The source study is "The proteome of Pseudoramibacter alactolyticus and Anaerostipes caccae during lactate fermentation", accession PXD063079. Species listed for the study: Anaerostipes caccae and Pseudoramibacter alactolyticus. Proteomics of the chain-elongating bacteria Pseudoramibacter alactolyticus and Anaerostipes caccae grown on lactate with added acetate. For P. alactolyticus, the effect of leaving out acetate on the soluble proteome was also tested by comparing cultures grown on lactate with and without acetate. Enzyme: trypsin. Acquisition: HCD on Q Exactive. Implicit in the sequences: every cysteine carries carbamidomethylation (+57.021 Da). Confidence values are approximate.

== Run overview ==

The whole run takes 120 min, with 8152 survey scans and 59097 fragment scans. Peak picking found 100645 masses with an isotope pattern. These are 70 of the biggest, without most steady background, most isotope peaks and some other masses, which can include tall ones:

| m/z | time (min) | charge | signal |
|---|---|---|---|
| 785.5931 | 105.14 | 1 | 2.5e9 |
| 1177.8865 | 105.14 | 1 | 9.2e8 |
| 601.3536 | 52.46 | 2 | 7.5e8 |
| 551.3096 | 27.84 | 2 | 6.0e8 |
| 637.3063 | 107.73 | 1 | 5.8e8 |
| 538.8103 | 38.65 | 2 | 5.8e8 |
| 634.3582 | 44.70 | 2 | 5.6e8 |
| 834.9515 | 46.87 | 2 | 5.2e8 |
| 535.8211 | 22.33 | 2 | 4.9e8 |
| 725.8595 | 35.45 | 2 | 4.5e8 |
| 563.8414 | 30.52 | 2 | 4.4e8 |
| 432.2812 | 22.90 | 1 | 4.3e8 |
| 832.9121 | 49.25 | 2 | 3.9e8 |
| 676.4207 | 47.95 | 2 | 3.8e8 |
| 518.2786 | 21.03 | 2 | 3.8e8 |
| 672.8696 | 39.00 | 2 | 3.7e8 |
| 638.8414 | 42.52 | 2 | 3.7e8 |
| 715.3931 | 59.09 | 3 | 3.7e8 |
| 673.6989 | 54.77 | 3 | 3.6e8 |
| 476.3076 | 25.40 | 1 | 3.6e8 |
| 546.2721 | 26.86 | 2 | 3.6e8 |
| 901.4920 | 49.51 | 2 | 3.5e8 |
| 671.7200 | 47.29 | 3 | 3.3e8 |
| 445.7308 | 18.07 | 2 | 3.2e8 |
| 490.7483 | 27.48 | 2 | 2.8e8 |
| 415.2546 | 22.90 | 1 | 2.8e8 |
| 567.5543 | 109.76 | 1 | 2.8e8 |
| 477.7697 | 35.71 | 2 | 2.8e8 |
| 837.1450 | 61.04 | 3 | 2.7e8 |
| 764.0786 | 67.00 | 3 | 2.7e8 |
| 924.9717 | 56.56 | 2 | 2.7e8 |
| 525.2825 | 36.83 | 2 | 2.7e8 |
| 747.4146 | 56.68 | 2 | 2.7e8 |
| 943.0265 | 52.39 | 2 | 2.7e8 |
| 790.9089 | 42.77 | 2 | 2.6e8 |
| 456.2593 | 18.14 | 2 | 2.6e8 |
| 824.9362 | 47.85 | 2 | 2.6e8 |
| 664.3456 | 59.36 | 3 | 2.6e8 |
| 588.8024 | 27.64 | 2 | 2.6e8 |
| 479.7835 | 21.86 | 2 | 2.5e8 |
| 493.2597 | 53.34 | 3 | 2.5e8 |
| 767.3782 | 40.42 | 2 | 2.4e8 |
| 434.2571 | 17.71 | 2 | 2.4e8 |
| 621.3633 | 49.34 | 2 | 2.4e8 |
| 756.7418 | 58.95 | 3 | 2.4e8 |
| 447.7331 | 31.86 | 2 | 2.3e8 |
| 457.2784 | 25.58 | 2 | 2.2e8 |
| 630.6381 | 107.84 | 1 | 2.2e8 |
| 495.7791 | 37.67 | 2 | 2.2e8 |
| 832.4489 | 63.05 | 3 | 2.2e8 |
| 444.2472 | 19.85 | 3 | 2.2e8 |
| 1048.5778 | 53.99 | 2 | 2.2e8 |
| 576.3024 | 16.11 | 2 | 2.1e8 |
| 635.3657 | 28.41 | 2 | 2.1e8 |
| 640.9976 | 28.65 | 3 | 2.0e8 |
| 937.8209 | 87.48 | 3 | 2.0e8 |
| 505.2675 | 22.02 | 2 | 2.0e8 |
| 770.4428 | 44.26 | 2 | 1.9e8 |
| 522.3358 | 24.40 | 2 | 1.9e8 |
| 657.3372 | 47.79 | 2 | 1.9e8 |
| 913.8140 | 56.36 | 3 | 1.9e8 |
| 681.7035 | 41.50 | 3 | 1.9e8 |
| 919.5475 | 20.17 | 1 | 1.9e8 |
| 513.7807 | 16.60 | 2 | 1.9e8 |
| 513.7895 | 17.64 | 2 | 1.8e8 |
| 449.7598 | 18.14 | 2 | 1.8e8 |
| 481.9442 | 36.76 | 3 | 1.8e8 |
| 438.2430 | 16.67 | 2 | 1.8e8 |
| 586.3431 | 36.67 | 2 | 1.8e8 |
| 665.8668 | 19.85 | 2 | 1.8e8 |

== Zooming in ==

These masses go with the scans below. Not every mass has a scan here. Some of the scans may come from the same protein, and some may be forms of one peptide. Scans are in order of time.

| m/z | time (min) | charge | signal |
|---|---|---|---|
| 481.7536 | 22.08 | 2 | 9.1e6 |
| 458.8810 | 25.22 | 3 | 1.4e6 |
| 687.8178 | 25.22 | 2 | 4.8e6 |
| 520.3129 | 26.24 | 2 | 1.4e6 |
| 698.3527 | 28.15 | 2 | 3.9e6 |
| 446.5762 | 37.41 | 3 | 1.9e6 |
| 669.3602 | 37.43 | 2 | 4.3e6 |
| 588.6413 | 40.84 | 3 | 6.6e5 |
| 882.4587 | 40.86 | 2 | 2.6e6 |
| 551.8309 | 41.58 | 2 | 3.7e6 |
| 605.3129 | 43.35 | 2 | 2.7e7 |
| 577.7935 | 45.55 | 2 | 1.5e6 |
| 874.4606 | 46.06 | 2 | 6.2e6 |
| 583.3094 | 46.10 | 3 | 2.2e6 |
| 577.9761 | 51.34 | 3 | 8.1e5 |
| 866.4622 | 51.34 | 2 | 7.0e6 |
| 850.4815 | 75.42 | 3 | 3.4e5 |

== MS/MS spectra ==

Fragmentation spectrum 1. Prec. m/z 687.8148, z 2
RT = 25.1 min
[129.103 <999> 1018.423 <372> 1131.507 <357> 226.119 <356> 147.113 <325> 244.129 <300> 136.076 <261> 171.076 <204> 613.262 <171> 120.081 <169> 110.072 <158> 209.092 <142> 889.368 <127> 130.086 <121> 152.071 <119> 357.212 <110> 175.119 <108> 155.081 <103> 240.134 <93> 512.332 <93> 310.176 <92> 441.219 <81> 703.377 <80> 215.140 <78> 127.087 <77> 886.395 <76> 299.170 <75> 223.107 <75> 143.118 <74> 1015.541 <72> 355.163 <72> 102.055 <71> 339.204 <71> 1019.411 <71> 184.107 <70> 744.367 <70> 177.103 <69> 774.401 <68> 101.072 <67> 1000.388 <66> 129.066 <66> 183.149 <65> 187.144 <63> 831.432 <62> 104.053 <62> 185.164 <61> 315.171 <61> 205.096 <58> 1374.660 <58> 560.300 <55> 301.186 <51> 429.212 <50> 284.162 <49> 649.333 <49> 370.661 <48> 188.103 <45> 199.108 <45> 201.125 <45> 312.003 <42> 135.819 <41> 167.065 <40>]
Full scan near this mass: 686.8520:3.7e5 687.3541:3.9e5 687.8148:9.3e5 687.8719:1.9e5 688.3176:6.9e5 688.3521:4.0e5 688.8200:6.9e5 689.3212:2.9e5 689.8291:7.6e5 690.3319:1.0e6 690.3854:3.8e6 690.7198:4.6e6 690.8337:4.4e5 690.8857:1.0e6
ID: DKIEFEGDMYK
Confidence in the match: 99%
From: Endosialidase (ANACAC_02762, B0MGP3, Anaerostipes caccae)
Peak annotations: 102.055 is Imm-E | 104.053 is Imm-M | 120.081 is Imm-F | 129.103 is y1-H2O | 130.086 is y1-NH3 | 136.076 is Imm-Y | 147.113 is y1 | 226.119 is b2-H2O | 244.129 is b2 | 310.176 is y2 | 339.204 is b3-H2O | 357.212 is b3 | 441.219 is y3 | 613.262 is y5 | 744.367 is b6-H2O | 889.368 is y7 | 1000.388 is y8-H2O | 1018.423 is y8 | 1131.507 is y9

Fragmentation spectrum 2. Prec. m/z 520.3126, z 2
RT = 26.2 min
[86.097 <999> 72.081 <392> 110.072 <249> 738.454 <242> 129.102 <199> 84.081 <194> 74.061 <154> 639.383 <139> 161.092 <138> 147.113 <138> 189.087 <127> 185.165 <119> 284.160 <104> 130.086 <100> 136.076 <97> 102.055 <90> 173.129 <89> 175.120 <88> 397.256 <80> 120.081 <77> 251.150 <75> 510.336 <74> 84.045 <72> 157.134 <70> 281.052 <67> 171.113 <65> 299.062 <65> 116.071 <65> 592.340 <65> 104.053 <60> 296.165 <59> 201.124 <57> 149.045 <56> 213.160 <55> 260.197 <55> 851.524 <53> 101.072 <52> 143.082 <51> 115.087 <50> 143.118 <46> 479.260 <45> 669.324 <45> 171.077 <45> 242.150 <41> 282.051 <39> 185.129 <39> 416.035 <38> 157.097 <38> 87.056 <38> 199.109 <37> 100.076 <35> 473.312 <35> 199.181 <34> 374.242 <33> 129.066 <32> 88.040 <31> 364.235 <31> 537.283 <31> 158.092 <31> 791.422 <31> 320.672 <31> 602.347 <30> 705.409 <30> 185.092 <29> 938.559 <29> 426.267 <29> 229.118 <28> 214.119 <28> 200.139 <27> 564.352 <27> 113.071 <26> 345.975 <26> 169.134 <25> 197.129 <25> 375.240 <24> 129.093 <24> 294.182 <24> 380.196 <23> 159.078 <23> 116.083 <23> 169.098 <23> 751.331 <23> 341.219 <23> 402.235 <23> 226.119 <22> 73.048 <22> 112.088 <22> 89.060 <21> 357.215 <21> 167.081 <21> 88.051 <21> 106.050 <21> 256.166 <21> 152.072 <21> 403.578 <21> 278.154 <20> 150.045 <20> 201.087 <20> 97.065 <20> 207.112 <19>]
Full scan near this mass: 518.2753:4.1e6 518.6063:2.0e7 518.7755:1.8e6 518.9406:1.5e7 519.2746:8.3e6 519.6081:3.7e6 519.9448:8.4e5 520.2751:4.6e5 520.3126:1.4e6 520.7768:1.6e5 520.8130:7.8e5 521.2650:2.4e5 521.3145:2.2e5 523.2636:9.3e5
ID: TSIVEIHLK
Confidence in the match: 99%
From: TrkA N-terminal domain protein (ANACAC_00238, B0M9L1, Anaerostipes caccae)
Peak annotations: 72.081 is Imm-V | 74.061 is a1 | 84.045 is Imm-E-H2O | 84.081 is Imm-K-NH3 | 86.097 is Imm-L/I | 102.055 is Imm-E | 110.072 is Imm-H | 129.102 is y1-H2O | 130.086 is y1-NH3 | 147.113 is y1 | 161.092 is a2 | 171.077 is b2-H2O | 173.129 is internal SI-CO | 185.165 is internal IV-CO | 189.087 is b2 | 201.124 is internal SI | 213.160 is internal IV | 229.118 is internal VE | 251.150 is internal IH | 260.197 is y2 | 284.160 is b3-H2O | 364.235 is internal IHL | 380.196 is internal EIH | 397.256 is y3 | 426.267 is y7(2+) | 479.260 is internal VEIH | 510.336 is y4 | 639.383 is y5 | 738.454 is y6 | 851.524 is y7 | 938.559 is y8

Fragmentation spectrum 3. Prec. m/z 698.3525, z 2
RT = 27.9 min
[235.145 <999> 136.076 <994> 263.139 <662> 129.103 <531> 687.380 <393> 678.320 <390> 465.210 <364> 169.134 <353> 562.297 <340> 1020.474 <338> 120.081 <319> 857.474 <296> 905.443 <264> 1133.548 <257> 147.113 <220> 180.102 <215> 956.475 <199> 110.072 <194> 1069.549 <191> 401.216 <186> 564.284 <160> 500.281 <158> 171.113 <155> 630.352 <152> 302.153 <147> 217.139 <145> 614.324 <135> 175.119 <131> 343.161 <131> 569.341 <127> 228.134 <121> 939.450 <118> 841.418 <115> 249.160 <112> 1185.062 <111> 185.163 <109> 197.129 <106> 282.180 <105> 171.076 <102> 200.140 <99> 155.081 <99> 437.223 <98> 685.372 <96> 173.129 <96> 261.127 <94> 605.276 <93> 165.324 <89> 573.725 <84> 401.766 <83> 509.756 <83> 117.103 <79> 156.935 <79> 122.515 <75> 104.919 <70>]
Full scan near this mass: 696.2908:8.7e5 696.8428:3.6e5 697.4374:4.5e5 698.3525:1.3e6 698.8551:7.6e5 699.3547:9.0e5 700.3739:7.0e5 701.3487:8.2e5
ID: VYIDNINVGNM[+15.9949]K
Confidence in the match: 99%
From: Endosialidase (ANACAC_02762, B0MGP3, Anaerostipes caccae)
Peak annotations: 129.103 is y1-H2O | 136.076 is Imm-Y | 147.113 is y1 | 200.140 is internal NI-CO | 228.134 is internal NI | 235.145 is a2 | 263.139 is b2 | 343.161 is internal IDN | 401.216 is y4-CH4SO | 465.210 is y4 | 500.281 is y5-CH4SO | 564.284 is y5 | 614.324 is y6-CH4SO | 678.320 is y6 | 905.443 is y8 | 956.475 is y9-CH4SO | 1020.474 is y9 | 1133.548 is y10

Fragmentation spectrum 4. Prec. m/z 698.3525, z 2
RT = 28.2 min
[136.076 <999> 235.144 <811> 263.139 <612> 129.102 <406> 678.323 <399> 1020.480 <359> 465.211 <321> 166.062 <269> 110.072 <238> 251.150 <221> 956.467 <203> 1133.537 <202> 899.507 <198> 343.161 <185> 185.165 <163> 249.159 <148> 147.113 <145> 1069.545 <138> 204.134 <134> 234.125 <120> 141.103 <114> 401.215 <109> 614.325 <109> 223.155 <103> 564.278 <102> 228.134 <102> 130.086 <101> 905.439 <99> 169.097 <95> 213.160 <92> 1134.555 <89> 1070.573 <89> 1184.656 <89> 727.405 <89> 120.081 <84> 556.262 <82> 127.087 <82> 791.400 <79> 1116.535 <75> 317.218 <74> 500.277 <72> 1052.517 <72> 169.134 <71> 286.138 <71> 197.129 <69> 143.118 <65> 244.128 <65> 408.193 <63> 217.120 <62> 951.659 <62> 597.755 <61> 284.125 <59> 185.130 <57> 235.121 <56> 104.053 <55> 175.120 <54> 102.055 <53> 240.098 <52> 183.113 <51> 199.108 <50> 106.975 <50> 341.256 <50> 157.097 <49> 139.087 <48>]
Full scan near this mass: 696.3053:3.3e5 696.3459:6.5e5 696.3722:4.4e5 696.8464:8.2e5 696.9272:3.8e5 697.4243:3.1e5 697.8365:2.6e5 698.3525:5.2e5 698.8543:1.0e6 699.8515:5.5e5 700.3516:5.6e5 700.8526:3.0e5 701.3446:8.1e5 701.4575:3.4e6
Same precursor as scan 3 and at about the same time. The peaks in common include scan 3's b2, y1, y4, y5, y6, y8 and y9.
ID: VYIDNINVGNM[+15.9949]K
Confidence in the match: 99%
From: Endosialidase (ANACAC_02762, B0MGP3, Anaerostipes caccae)
Peak annotations: 104.053 is Imm-M | 129.102 is y1-H2O | 130.086 is y1-NH3 | 136.076 is Imm-Y | 147.113 is y1 | 157.097 is internal VG | 228.134 is internal NI | 235.144 is a2 | 263.139 is b2 | 343.161 is internal IDN | 401.215 is y4-CH4SO | 408.193 is y3 | 465.211 is y4 | 564.278 is y5 | 614.325 is y6-CH4SO | 678.323 is y6 | 727.405 is y7-CH4SO | 791.400 is y7 | 905.439 is y8 | 1020.480 is y9 | 1116.535 is y10-NH3

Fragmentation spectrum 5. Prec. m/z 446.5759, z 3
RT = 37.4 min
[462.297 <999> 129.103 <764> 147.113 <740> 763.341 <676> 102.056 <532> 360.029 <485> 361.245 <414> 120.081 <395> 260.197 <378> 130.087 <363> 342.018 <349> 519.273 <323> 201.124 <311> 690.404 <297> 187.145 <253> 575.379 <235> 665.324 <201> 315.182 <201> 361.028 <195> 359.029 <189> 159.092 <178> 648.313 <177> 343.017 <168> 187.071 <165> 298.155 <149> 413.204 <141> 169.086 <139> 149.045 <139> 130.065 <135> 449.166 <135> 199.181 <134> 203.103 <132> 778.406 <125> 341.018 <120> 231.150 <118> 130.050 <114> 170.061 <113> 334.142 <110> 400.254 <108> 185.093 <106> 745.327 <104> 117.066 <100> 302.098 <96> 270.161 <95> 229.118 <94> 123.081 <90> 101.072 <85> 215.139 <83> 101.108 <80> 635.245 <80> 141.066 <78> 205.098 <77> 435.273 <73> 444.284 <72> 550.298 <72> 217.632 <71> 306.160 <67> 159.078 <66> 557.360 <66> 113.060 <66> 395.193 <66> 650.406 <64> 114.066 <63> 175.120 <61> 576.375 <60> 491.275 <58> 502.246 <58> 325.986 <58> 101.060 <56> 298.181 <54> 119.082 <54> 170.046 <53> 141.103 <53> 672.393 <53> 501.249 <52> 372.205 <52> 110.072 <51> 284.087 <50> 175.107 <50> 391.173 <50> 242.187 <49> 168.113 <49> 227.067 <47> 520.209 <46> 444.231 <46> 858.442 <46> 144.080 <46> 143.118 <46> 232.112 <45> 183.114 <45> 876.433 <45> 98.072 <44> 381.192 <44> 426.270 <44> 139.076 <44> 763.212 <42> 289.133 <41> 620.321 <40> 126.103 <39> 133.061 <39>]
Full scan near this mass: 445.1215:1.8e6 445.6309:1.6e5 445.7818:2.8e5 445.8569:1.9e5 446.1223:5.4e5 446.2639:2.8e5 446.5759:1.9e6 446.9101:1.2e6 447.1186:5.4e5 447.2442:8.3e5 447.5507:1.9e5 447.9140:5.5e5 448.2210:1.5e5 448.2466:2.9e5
ID: KWFGEDLTTIK
Confidence in the match: 99%
From: ABC transporter, substrate-binding protein, family 3 (ANACAC_00134, B0M9G6, Anaerostipes caccae)
Peak annotations: 101.108 is a1 | 102.056 is Imm-E | 120.081 is Imm-F | 129.103 is y1-H2O | 130.087 is y1-NH3 | 147.113 is y1 | 159.078 is internal GE-CO | 159.092 is Imm-W | 175.107 is internal TT-CO | 185.093 is internal TT-H2O | 187.071 is internal GE | 187.145 is internal LT-CO | 201.124 is internal DL-CO | 203.103 is internal TT | 205.098 is internal FG | 215.139 is internal LT | 229.118 is internal DL | 242.187 is y2-H2O | 260.197 is y2 | 284.087 is internal GED-H2O | 298.155 is b2-NH3 | 302.098 is internal GED | 315.182 is b2 | 334.142 is internal FGE | 361.245 is y3 | 444.284 is y4-H2O | 449.166 is internal FGED | 462.297 is y4 | 491.275 is a4 | 502.246 is b4-NH3 | 519.273 is b4 | 557.360 is y5-H2O | 575.379 is y5 | 620.321 is a5 | 648.313 is b5 | 672.393 is y6-H2O | 690.404 is y6 | 745.327 is b6-H2O | 763.341 is b6 | 876.433 is b7

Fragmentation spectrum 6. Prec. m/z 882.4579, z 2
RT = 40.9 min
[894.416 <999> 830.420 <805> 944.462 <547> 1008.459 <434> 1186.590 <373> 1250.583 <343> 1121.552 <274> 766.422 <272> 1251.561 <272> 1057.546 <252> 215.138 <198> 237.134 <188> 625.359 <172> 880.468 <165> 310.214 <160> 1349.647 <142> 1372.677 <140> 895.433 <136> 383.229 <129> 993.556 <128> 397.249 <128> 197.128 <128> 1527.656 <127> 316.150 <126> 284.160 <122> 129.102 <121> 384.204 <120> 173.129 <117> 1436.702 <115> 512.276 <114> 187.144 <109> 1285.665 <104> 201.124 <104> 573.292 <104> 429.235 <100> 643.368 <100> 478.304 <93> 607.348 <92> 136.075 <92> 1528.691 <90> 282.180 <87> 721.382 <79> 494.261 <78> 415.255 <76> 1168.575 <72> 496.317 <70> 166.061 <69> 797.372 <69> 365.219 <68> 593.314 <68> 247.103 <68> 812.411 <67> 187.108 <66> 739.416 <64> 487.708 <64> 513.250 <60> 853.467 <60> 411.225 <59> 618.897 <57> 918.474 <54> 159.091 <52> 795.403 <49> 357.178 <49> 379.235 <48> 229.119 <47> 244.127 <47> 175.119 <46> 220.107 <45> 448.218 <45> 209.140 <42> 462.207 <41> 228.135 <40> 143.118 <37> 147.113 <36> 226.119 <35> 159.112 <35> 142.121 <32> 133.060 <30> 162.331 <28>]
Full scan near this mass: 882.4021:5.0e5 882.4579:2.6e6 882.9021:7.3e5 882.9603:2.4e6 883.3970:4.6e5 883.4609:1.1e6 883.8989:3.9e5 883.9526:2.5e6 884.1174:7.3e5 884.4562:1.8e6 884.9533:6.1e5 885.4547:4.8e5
ID: LTLSVELNPGM[+15.9949]TAM[+15.9949]VR
Confidence in the match: 99%
From: Endosialidase (ANACAC_02762, B0MGP3, Anaerostipes caccae)
Peak annotations: 175.119 is y1 | 187.144 is a2 | 197.128 is b2-H2O | 215.138 is b2 | 310.214 is b3-H2O | 316.150 is internal SVE | 357.178 is internal ELN | 397.249 is b4-H2O | 415.255 is b4 | 429.235 is internal LSVE | 496.317 is b5-H2O | 593.314 is y5 | 625.359 is b6-H2O | 643.368 is b6 | 797.372 is y7 | 830.420 is y8-CH4SO | 853.467 is b8-NH3 | 894.416 is y8 | 944.462 is y9-CH4SO | 1008.459 is y9 | 1057.546 is y10-CH4SO | 1121.552 is y10 | 1186.590 is y11-CH4SO | 1250.583 is y11 | 1285.665 is y12-CH4SO | 1349.647 is y12 | 1436.702 is y13

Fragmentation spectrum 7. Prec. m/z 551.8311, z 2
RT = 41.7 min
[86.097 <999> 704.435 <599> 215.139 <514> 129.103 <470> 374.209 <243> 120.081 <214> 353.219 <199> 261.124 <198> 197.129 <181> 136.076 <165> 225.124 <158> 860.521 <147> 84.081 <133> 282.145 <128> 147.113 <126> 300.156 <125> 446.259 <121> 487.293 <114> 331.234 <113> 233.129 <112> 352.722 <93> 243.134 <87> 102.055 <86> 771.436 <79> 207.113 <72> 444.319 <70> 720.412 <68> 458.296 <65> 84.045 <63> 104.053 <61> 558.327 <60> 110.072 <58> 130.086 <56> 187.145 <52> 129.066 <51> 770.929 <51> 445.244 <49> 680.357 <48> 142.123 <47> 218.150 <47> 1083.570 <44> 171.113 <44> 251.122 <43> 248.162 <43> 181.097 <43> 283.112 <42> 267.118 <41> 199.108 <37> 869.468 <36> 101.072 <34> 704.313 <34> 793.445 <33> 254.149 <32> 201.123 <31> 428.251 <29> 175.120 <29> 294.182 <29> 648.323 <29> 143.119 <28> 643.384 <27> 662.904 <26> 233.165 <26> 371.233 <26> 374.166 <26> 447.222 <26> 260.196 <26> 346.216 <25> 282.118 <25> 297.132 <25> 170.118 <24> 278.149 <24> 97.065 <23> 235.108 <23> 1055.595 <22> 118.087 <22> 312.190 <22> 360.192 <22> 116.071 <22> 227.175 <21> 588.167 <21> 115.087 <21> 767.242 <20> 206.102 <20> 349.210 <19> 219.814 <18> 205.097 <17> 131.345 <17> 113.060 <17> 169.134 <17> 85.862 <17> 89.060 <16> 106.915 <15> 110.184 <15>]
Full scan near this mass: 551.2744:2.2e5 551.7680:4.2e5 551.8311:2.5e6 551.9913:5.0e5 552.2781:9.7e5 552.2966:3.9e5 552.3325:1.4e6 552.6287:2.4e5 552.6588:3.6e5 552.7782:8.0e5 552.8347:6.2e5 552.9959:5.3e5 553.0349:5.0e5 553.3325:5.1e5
ID: EIGVPYILAK
Confidence in the match: 99%
From: TrkA N-terminal domain protein (ANACAC_00238, B0M9L1, Anaerostipes caccae)
Peak annotations: 84.045 is Imm-E-H2O | 84.081 is Imm-K-NH3 | 86.097 is Imm-L/I | 102.055 is a1 | 129.103 is y1-H2O | 130.086 is y1-NH3 | 136.076 is Imm-Y | 143.119 is internal IG-CO | 147.113 is y1 | 169.134 is internal VP-CO | 171.113 is internal IG | 197.129 is internal VP | 201.123 is y2-NH3 | 215.139 is a2 | 218.150 is y2 | 225.124 is b2-H2O | 227.175 is internal IL | 233.129 is internal PY-CO | 243.134 is b2 | 254.149 is internal GVP | 261.124 is internal PY | 282.145 is b3-H2O | 300.156 is b3 | 331.234 is y3 | 352.722 is y6(2+) | 360.192 is internal VPY | 374.209 is internal PYI | 444.319 is y4 | 487.293 is internal PYIL | 558.327 is internal PYILA | 704.435 is y6 | 860.521 is y8

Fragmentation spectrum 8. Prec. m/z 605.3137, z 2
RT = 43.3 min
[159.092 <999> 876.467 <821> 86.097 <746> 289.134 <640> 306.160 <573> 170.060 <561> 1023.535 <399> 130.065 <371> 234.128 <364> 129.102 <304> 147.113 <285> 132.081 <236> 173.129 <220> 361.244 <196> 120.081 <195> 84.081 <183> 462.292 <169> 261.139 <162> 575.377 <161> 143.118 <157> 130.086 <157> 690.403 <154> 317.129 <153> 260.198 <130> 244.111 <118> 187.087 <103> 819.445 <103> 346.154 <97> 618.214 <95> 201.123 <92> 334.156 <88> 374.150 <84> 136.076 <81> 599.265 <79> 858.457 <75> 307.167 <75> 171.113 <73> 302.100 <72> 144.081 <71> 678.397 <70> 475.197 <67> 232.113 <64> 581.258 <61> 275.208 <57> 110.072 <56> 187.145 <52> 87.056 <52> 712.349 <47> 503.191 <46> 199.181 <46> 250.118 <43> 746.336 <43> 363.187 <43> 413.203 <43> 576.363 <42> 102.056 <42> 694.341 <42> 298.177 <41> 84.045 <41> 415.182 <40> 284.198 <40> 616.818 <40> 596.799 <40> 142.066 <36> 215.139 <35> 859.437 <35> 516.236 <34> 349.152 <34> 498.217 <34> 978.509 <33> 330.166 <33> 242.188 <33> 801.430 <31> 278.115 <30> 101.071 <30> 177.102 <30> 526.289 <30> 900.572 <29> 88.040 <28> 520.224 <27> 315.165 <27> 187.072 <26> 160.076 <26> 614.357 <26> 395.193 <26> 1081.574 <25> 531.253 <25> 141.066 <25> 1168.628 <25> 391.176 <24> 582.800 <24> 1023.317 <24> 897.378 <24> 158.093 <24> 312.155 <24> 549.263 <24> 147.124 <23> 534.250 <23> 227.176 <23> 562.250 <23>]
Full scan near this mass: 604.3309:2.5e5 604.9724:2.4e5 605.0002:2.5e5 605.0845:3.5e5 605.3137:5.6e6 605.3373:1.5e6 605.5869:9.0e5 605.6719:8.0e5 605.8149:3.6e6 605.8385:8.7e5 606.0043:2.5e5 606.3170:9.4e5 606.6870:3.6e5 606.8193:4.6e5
Compared with scan 5, this peptide measures about 128.09 Da lighter. Recurring here: scan 5's y1, y2, y3, y4, y5 and y6. Shifted by that mass: that scan's b4 to 391.176 (b3 here), b5 to 520.224 (b4 here).
ID: WFGEDLTTIK
Confidence in the match: 99%
From: ABC transporter, substrate-binding protein, family 3 (ANACAC_00134, B0M9G6, Anaerostipes caccae)
Peak annotations: 84.045 is Imm-E-H2O | 84.081 is Imm-K-NH3 | 86.097 is Imm-L/I | 88.040 is Imm-D | 102.056 is Imm-E | 120.081 is Imm-F | 129.102 is y1-H2O | 130.086 is y1-NH3 | 147.113 is y1 | 159.092 is Imm-W | 187.072 is internal GE | 187.145 is internal LT-CO | 215.139 is internal LT | 242.188 is y2-H2O | 260.198 is y2 | 302.100 is internal GED | 306.160 is a2 | 312.155 is internal DLT-H2O | 330.166 is internal DLT | 334.156 is b2 | 361.244 is y3 | 391.176 is b3 | 415.182 is internal GEDL | 462.292 is y4 | 520.224 is b4 | 575.377 is y5 | 596.799 is precursor-NH3(2+) | 690.403 is y6 | 801.430 is y7-H2O | 819.445 is y7 | 858.457 is y8-H2O | 859.437 is y8-NH3 | 876.467 is y8 | 1023.535 is y9

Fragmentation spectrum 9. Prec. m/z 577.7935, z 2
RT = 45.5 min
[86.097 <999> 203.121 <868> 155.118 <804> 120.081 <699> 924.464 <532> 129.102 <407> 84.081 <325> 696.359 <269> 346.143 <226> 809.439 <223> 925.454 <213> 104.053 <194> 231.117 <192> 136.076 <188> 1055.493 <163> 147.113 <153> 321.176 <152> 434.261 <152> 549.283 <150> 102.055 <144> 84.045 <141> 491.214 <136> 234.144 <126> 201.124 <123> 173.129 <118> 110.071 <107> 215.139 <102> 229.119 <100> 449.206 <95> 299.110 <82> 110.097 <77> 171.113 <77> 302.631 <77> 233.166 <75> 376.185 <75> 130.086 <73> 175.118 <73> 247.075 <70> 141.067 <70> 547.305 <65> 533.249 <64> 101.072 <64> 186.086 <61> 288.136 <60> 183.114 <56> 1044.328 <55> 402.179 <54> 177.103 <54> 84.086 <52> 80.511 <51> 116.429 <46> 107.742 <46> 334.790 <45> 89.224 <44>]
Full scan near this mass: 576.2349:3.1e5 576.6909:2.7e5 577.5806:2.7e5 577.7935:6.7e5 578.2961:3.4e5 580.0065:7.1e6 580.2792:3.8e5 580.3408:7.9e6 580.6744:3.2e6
ID: VMDLFDLSSK
Confidence in the match: 99%
From: TrkA N-terminal domain protein (ANACAC_00238, B0M9L1, Anaerostipes caccae)
Peak annotations: 84.081 is Imm-K-NH3 | 86.097 is Imm-L/I | 104.053 is Imm-M | 120.081 is Imm-F | 129.102 is y1-H2O | 130.086 is y1-NH3 | 147.113 is y1 | 173.129 is internal LS-CO | 183.114 is internal LS-H2O | 201.124 is internal LS | 203.121 is a2 | 229.119 is internal DL | 231.117 is b2 | 234.144 is y2 | 247.075 is internal MD | 321.176 is y3 | 346.143 is b3 | 376.185 is internal DLF | 434.261 is y4 | 491.214 is internal DLFD | 549.283 is y5 | 696.359 is y6 | 809.439 is y7 | 924.464 is y8

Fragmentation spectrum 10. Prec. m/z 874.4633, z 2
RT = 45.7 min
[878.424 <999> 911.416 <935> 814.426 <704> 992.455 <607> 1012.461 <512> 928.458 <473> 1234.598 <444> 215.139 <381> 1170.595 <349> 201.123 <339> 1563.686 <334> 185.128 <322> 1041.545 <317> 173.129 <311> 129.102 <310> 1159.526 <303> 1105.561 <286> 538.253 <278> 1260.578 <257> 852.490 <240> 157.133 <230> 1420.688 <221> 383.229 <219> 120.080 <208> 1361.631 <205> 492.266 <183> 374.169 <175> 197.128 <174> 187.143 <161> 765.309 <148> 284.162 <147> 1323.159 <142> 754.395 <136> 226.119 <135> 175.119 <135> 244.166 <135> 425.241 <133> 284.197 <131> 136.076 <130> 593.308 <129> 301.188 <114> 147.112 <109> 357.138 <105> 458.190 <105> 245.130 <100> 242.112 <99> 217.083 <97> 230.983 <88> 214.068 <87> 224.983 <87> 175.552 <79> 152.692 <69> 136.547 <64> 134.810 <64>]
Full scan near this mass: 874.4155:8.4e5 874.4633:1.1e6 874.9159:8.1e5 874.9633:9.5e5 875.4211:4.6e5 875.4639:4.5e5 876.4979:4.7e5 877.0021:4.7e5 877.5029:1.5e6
Compared with scan 6, the neutral mass is about 15.99 Da lighter. The peaks in common include that scan's b2, y1 and y5. Moved by the same mass: scan 6's y8 to 878.424, y9 to 992.455, y10 to 1105.561, y11 to 1234.598, y13 to 1420.688.
ID: LTLSVELNPGMTAM[+15.9949]VR
Confidence in the match: 98%
From: Endosialidase (ANACAC_02762, B0MGP3, Anaerostipes caccae)
Peak annotations: 175.119 is y1 | 187.143 is a2 | 197.128 is b2-H2O | 215.139 is b2 | 492.266 is y4 | 593.308 is y5 | 814.426 is y8-CH4SO | 852.490 is b8-H2O | 878.424 is y8 | 992.455 is y9 | 1041.545 is y10-CH4SO | 1105.561 is y10 | 1170.595 is y11-CH4SO | 1234.598 is y11 | 1420.688 is y13
Another precursor seems to contribute: IASDTTFTPFEFEDK [z=2] - 147.112 is y1 | 185.128 is b2 | 538.253 is y4 | 911.416 is y7 | 1012.461 is y8 | 1159.526 is y9 | 1260.578 is y10 | 1361.631 is y11 | 1563.686 is y13

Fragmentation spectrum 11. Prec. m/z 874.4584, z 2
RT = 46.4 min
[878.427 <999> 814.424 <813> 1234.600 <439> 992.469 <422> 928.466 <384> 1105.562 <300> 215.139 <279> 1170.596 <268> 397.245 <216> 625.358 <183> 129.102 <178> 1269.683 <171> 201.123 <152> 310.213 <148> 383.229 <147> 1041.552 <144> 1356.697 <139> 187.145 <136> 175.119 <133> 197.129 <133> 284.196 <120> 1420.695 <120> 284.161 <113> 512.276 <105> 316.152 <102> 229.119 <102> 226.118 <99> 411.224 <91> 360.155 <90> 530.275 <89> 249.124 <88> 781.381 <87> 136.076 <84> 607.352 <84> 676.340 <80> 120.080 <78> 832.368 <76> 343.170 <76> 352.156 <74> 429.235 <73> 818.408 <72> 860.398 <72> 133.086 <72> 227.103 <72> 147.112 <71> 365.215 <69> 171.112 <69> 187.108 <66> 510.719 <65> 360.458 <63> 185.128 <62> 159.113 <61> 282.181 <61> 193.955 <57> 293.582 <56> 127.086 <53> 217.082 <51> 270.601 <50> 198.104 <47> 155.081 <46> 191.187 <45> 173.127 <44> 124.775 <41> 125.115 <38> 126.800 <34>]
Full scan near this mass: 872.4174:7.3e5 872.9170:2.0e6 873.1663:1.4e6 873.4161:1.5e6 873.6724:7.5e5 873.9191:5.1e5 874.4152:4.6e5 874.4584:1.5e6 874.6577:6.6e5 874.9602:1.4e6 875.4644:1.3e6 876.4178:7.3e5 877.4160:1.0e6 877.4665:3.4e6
The same precursor as scan 10. The peaks in common include that scan's b2, y1, y8, y9, y10, y11 and y13.
ID: LTLSVELNPGMTAM[+15.9949]VR
Confidence in the match: 50%
Other possibilities: LTLSVELNPGM[+15.9949]TAMVR (confidence 45%)
The site of the modification is ambiguous.
From: Endosialidase (ANACAC_02762, B0MGP3, Anaerostipes caccae)
Peak annotations, assuming the first: 127.086 is internal PG-CO | 155.081 is internal PG | 159.113 is internal SV-CO | 175.119 is y1 | 187.108 is internal SV | 187.145 is a2 | 197.129 is b2-H2O | 201.123 is internal LS | 215.139 is b2 | 229.119 is internal VE | 310.213 is b3-H2O | 316.152 is internal SVE | 397.245 is b4-H2O | 429.235 is internal LSVE | 625.358 is b6-H2O | 781.381 is y7 | 814.424 is y8-CH4SO | 860.398 is y8-H2O | 878.427 is y8 | 928.466 is y9-CH4SO | 992.469 is y9 | 1041.552 is y10-CH4SO | 1105.562 is y10 | 1170.596 is y11-CH4SO | 1234.600 is y11 | 1356.697 is y13-CH4SO | 1420.695 is y13

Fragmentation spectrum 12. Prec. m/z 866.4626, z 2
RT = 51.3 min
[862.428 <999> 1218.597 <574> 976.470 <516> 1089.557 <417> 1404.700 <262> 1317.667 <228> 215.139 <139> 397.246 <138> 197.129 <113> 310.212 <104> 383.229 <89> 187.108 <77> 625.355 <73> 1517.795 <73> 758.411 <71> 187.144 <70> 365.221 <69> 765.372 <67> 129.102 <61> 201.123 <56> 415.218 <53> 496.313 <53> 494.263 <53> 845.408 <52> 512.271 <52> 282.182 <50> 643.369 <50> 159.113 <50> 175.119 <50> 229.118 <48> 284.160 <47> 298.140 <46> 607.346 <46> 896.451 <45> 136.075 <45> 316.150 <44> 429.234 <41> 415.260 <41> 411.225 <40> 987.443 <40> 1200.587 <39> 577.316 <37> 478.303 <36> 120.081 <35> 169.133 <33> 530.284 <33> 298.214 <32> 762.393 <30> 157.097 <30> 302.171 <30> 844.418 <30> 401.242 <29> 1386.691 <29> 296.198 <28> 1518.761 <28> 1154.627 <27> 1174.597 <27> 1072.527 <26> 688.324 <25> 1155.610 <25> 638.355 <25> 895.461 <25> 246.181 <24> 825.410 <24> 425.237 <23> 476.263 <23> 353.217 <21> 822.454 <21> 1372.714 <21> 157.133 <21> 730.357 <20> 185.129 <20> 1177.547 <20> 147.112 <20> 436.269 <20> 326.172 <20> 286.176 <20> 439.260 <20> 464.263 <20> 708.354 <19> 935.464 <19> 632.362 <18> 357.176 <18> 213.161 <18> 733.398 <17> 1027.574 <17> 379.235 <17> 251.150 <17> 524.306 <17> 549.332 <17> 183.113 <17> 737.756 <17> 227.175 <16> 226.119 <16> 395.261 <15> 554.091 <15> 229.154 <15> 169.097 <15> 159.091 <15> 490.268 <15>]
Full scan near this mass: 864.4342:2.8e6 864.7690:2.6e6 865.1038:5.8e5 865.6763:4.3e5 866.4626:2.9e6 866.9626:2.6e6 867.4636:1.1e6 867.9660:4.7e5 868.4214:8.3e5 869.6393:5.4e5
Compared with scan 10, this peptide measures about 16.00 Da lighter. Shared peaks include that scan's b2 and y1. Moved by the same mass: that scan's y4 to 476.263, y5 to 577.316, y8 to 862.428, y9 to 976.470, y10 to 1089.557.
ID: LTLSVELNPGMTAMVR
Confidence in the match: 99%
From: Endosialidase (ANACAC_02762, B0MGP3, Anaerostipes caccae)
Peak annotations: 159.113 is internal SV-CO | 169.097 is internal SV-H2O | 175.119 is y1 | 183.113 is internal LS-H2O | 187.108 is internal SV | 187.144 is a2 | 197.129 is b2-H2O | 201.123 is internal LS | 215.139 is b2 | 229.118 is internal VE | 284.160 is internal TLS-H2O | 298.140 is internal SVE-H2O | 302.171 is internal TLS | 310.212 is b3-H2O | 316.150 is internal SVE | 357.176 is internal ELN | 397.246 is b4-H2O | 401.242 is internal TLSV | 415.260 is b4 | 429.234 is internal LSVE | 476.263 is y4 | 496.313 is b5-H2O | 577.316 is y5 | 625.355 is b6-H2O | 643.369 is b6 | 708.354 is y6 | 765.372 is y7 | 844.418 is y8-H2O | 845.408 is y8-NH3 | 862.428 is y8 | 976.470 is y9 | 1072.527 is y10-NH3 | 1089.557 is y10 | 1155.610 is b11 | 1200.587 is y11-H2O | 1218.597 is y11 | 1317.667 is y12 | 1386.691 is y13-H2O | 1404.700 is y13 | 1517.795 is y14

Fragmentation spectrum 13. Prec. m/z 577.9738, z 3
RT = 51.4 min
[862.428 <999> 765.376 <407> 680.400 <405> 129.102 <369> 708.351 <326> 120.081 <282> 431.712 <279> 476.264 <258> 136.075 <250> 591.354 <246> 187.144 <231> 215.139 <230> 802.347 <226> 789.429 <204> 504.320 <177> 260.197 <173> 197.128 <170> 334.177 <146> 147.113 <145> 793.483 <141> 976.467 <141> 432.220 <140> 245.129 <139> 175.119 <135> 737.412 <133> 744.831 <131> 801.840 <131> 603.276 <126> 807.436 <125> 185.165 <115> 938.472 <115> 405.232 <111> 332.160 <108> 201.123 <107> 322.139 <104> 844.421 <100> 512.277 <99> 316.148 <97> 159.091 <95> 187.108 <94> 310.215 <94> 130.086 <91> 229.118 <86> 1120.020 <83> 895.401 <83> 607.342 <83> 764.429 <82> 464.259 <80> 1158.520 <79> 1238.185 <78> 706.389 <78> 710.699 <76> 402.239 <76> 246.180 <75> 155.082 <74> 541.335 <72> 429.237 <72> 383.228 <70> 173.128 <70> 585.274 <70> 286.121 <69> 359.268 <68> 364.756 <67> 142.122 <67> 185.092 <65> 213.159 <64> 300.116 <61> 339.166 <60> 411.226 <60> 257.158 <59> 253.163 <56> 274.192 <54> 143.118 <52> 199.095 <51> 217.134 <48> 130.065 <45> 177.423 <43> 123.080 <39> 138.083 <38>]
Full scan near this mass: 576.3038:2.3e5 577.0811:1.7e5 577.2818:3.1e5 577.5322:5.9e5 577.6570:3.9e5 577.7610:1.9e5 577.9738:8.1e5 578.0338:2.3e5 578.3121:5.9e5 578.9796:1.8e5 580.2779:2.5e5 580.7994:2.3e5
Same neutral mass as scan 12, in a different charge state and at about the same time. Shared peaks include scan 12's b2, y1, y4, y6, y7, y8 and y9.
ID: LTLSVELNPGMTAMVR
Confidence in the match: 90%
From: Endosialidase (ANACAC_02762, B0MGP3, Anaerostipes caccae)
Peak annotations: 175.119 is y1 | 187.144 is a2 | 197.128 is b2-H2O | 215.139 is b2 | 257.158 is y2-NH3 | 274.192 is y2 | 286.121 is internal PGM | 310.215 is b3-H2O | 316.148 is internal SVE | 405.232 is y3 | 429.237 is internal LSVE | 431.712 is y8(2+) | 476.264 is y4 | 708.351 is y6 | 765.376 is y7 | 844.421 is y8-H2O | 862.428 is y8 | 976.467 is y9
Another precursor seems to contribute: VINHLETMITGYLVK [z=3] - 147.113 is y1 | 213.159 is b2 | 246.180 is y2 | 464.259 is b4 | 680.400 is y6 | 706.389 is b6 | 793.483 is y7 | 807.436 is b7 | 938.472 is b8

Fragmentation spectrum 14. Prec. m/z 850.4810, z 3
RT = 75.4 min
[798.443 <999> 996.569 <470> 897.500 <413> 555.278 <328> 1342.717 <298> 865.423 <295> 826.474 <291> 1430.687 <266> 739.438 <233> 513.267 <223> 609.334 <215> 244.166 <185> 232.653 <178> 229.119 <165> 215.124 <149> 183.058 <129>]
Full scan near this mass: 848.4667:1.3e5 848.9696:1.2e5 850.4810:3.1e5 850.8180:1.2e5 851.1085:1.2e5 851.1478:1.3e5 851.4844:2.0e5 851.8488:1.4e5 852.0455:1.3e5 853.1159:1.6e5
ID: QIVGDLISPGDFVVLVVPIDSAAPK
Confidence in the match: 90%
From: Hydrogenase maturation GTPase HydF (hydF, B0MJA0, Anaerostipes caccae)
Peak annotations: 229.119 is internal DL | 244.166 is y2 | 513.267 is b5 | 555.278 is internal PIDSAA | 609.334 is b6-NH3 | 739.438 is b7 | 798.443 is y8 | 826.474 is b8 | 897.500 is y9 | 996.569 is y10

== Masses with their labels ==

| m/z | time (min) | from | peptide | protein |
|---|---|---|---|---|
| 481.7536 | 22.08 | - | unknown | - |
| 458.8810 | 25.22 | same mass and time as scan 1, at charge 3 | DKIEFEGDMYK | Endosialidase (B0MGP3) |
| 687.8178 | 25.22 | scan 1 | DKIEFEGDMYK | Endosialidase (B0MGP3) |
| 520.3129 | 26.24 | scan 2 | TSIVEIHLK | TrkA N-terminal domain protein (B0M9L1) |
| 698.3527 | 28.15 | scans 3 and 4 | VYIDNINVGNM[+15.9949]K | Endosialidase (B0MGP3) |
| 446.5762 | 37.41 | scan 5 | KWFGEDLTTIK | ABC transporter, substrate-binding protein, family 3 (B0M9G6) |
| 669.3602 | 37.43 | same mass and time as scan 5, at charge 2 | KWFGEDLTTIK | ABC transporter, substrate-binding protein, family 3 (B0M9G6) |
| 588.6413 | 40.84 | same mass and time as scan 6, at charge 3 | LTLSVELNPGM[+15.9949]TAM[+15.9949]VR | Endosialidase (B0MGP3) |
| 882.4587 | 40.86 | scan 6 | LTLSVELNPGM[+15.9949]TAM[+15.9949]VR | Endosialidase (B0MGP3) |
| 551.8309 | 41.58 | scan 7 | EIGVPYILAK | TrkA N-terminal domain protein (B0M9L1) |
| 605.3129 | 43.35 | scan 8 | WFGEDLTTIK | ABC transporter, substrate-binding protein, family 3 (B0M9G6) |
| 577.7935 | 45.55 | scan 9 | VMDLFDLSSK | TrkA N-terminal domain protein (B0M9L1) |
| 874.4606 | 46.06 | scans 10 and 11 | LTLSVELNPGMTAM[+15.9949]VR | Endosialidase (B0MGP3) |
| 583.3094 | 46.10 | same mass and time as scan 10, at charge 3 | LTLSVELNPGMTAM[+15.9949]VR | Endosialidase (B0MGP3) |
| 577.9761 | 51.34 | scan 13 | LTLSVELNPGMTAMVR | Endosialidase (B0MGP3) |
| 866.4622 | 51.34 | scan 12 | LTLSVELNPGMTAMVR | Endosialidase (B0MGP3) |
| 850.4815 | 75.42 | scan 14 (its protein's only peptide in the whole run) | QIVGDLISPGDFVVLVVPIDSAAPK | hydF (rests on one peptide) |

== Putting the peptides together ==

- Scans 1, 3, 4, 6, 10, 11, 12 and 13: 3 peptides of Endosialidase (ANACAC_02762, B0MGP3, Anaerostipes caccae). These scans cover residues 30-40, 100-111 and 118-133 of its 137 residues.
- Scans 2, 7 and 9: 3 peptides of TrkA N-terminal domain protein (ANACAC_00238, B0M9L1, Anaerostipes caccae). These scans cover residues 117-126 and 164-182 of its 241 residues.
- Scans 5 and 8: 2 peptides of ABC transporter, substrate-binding protein, family 3 (ANACAC_00134, B0M9G6, Anaerostipes caccae). These scans cover residues 259-269 of its 269 residues.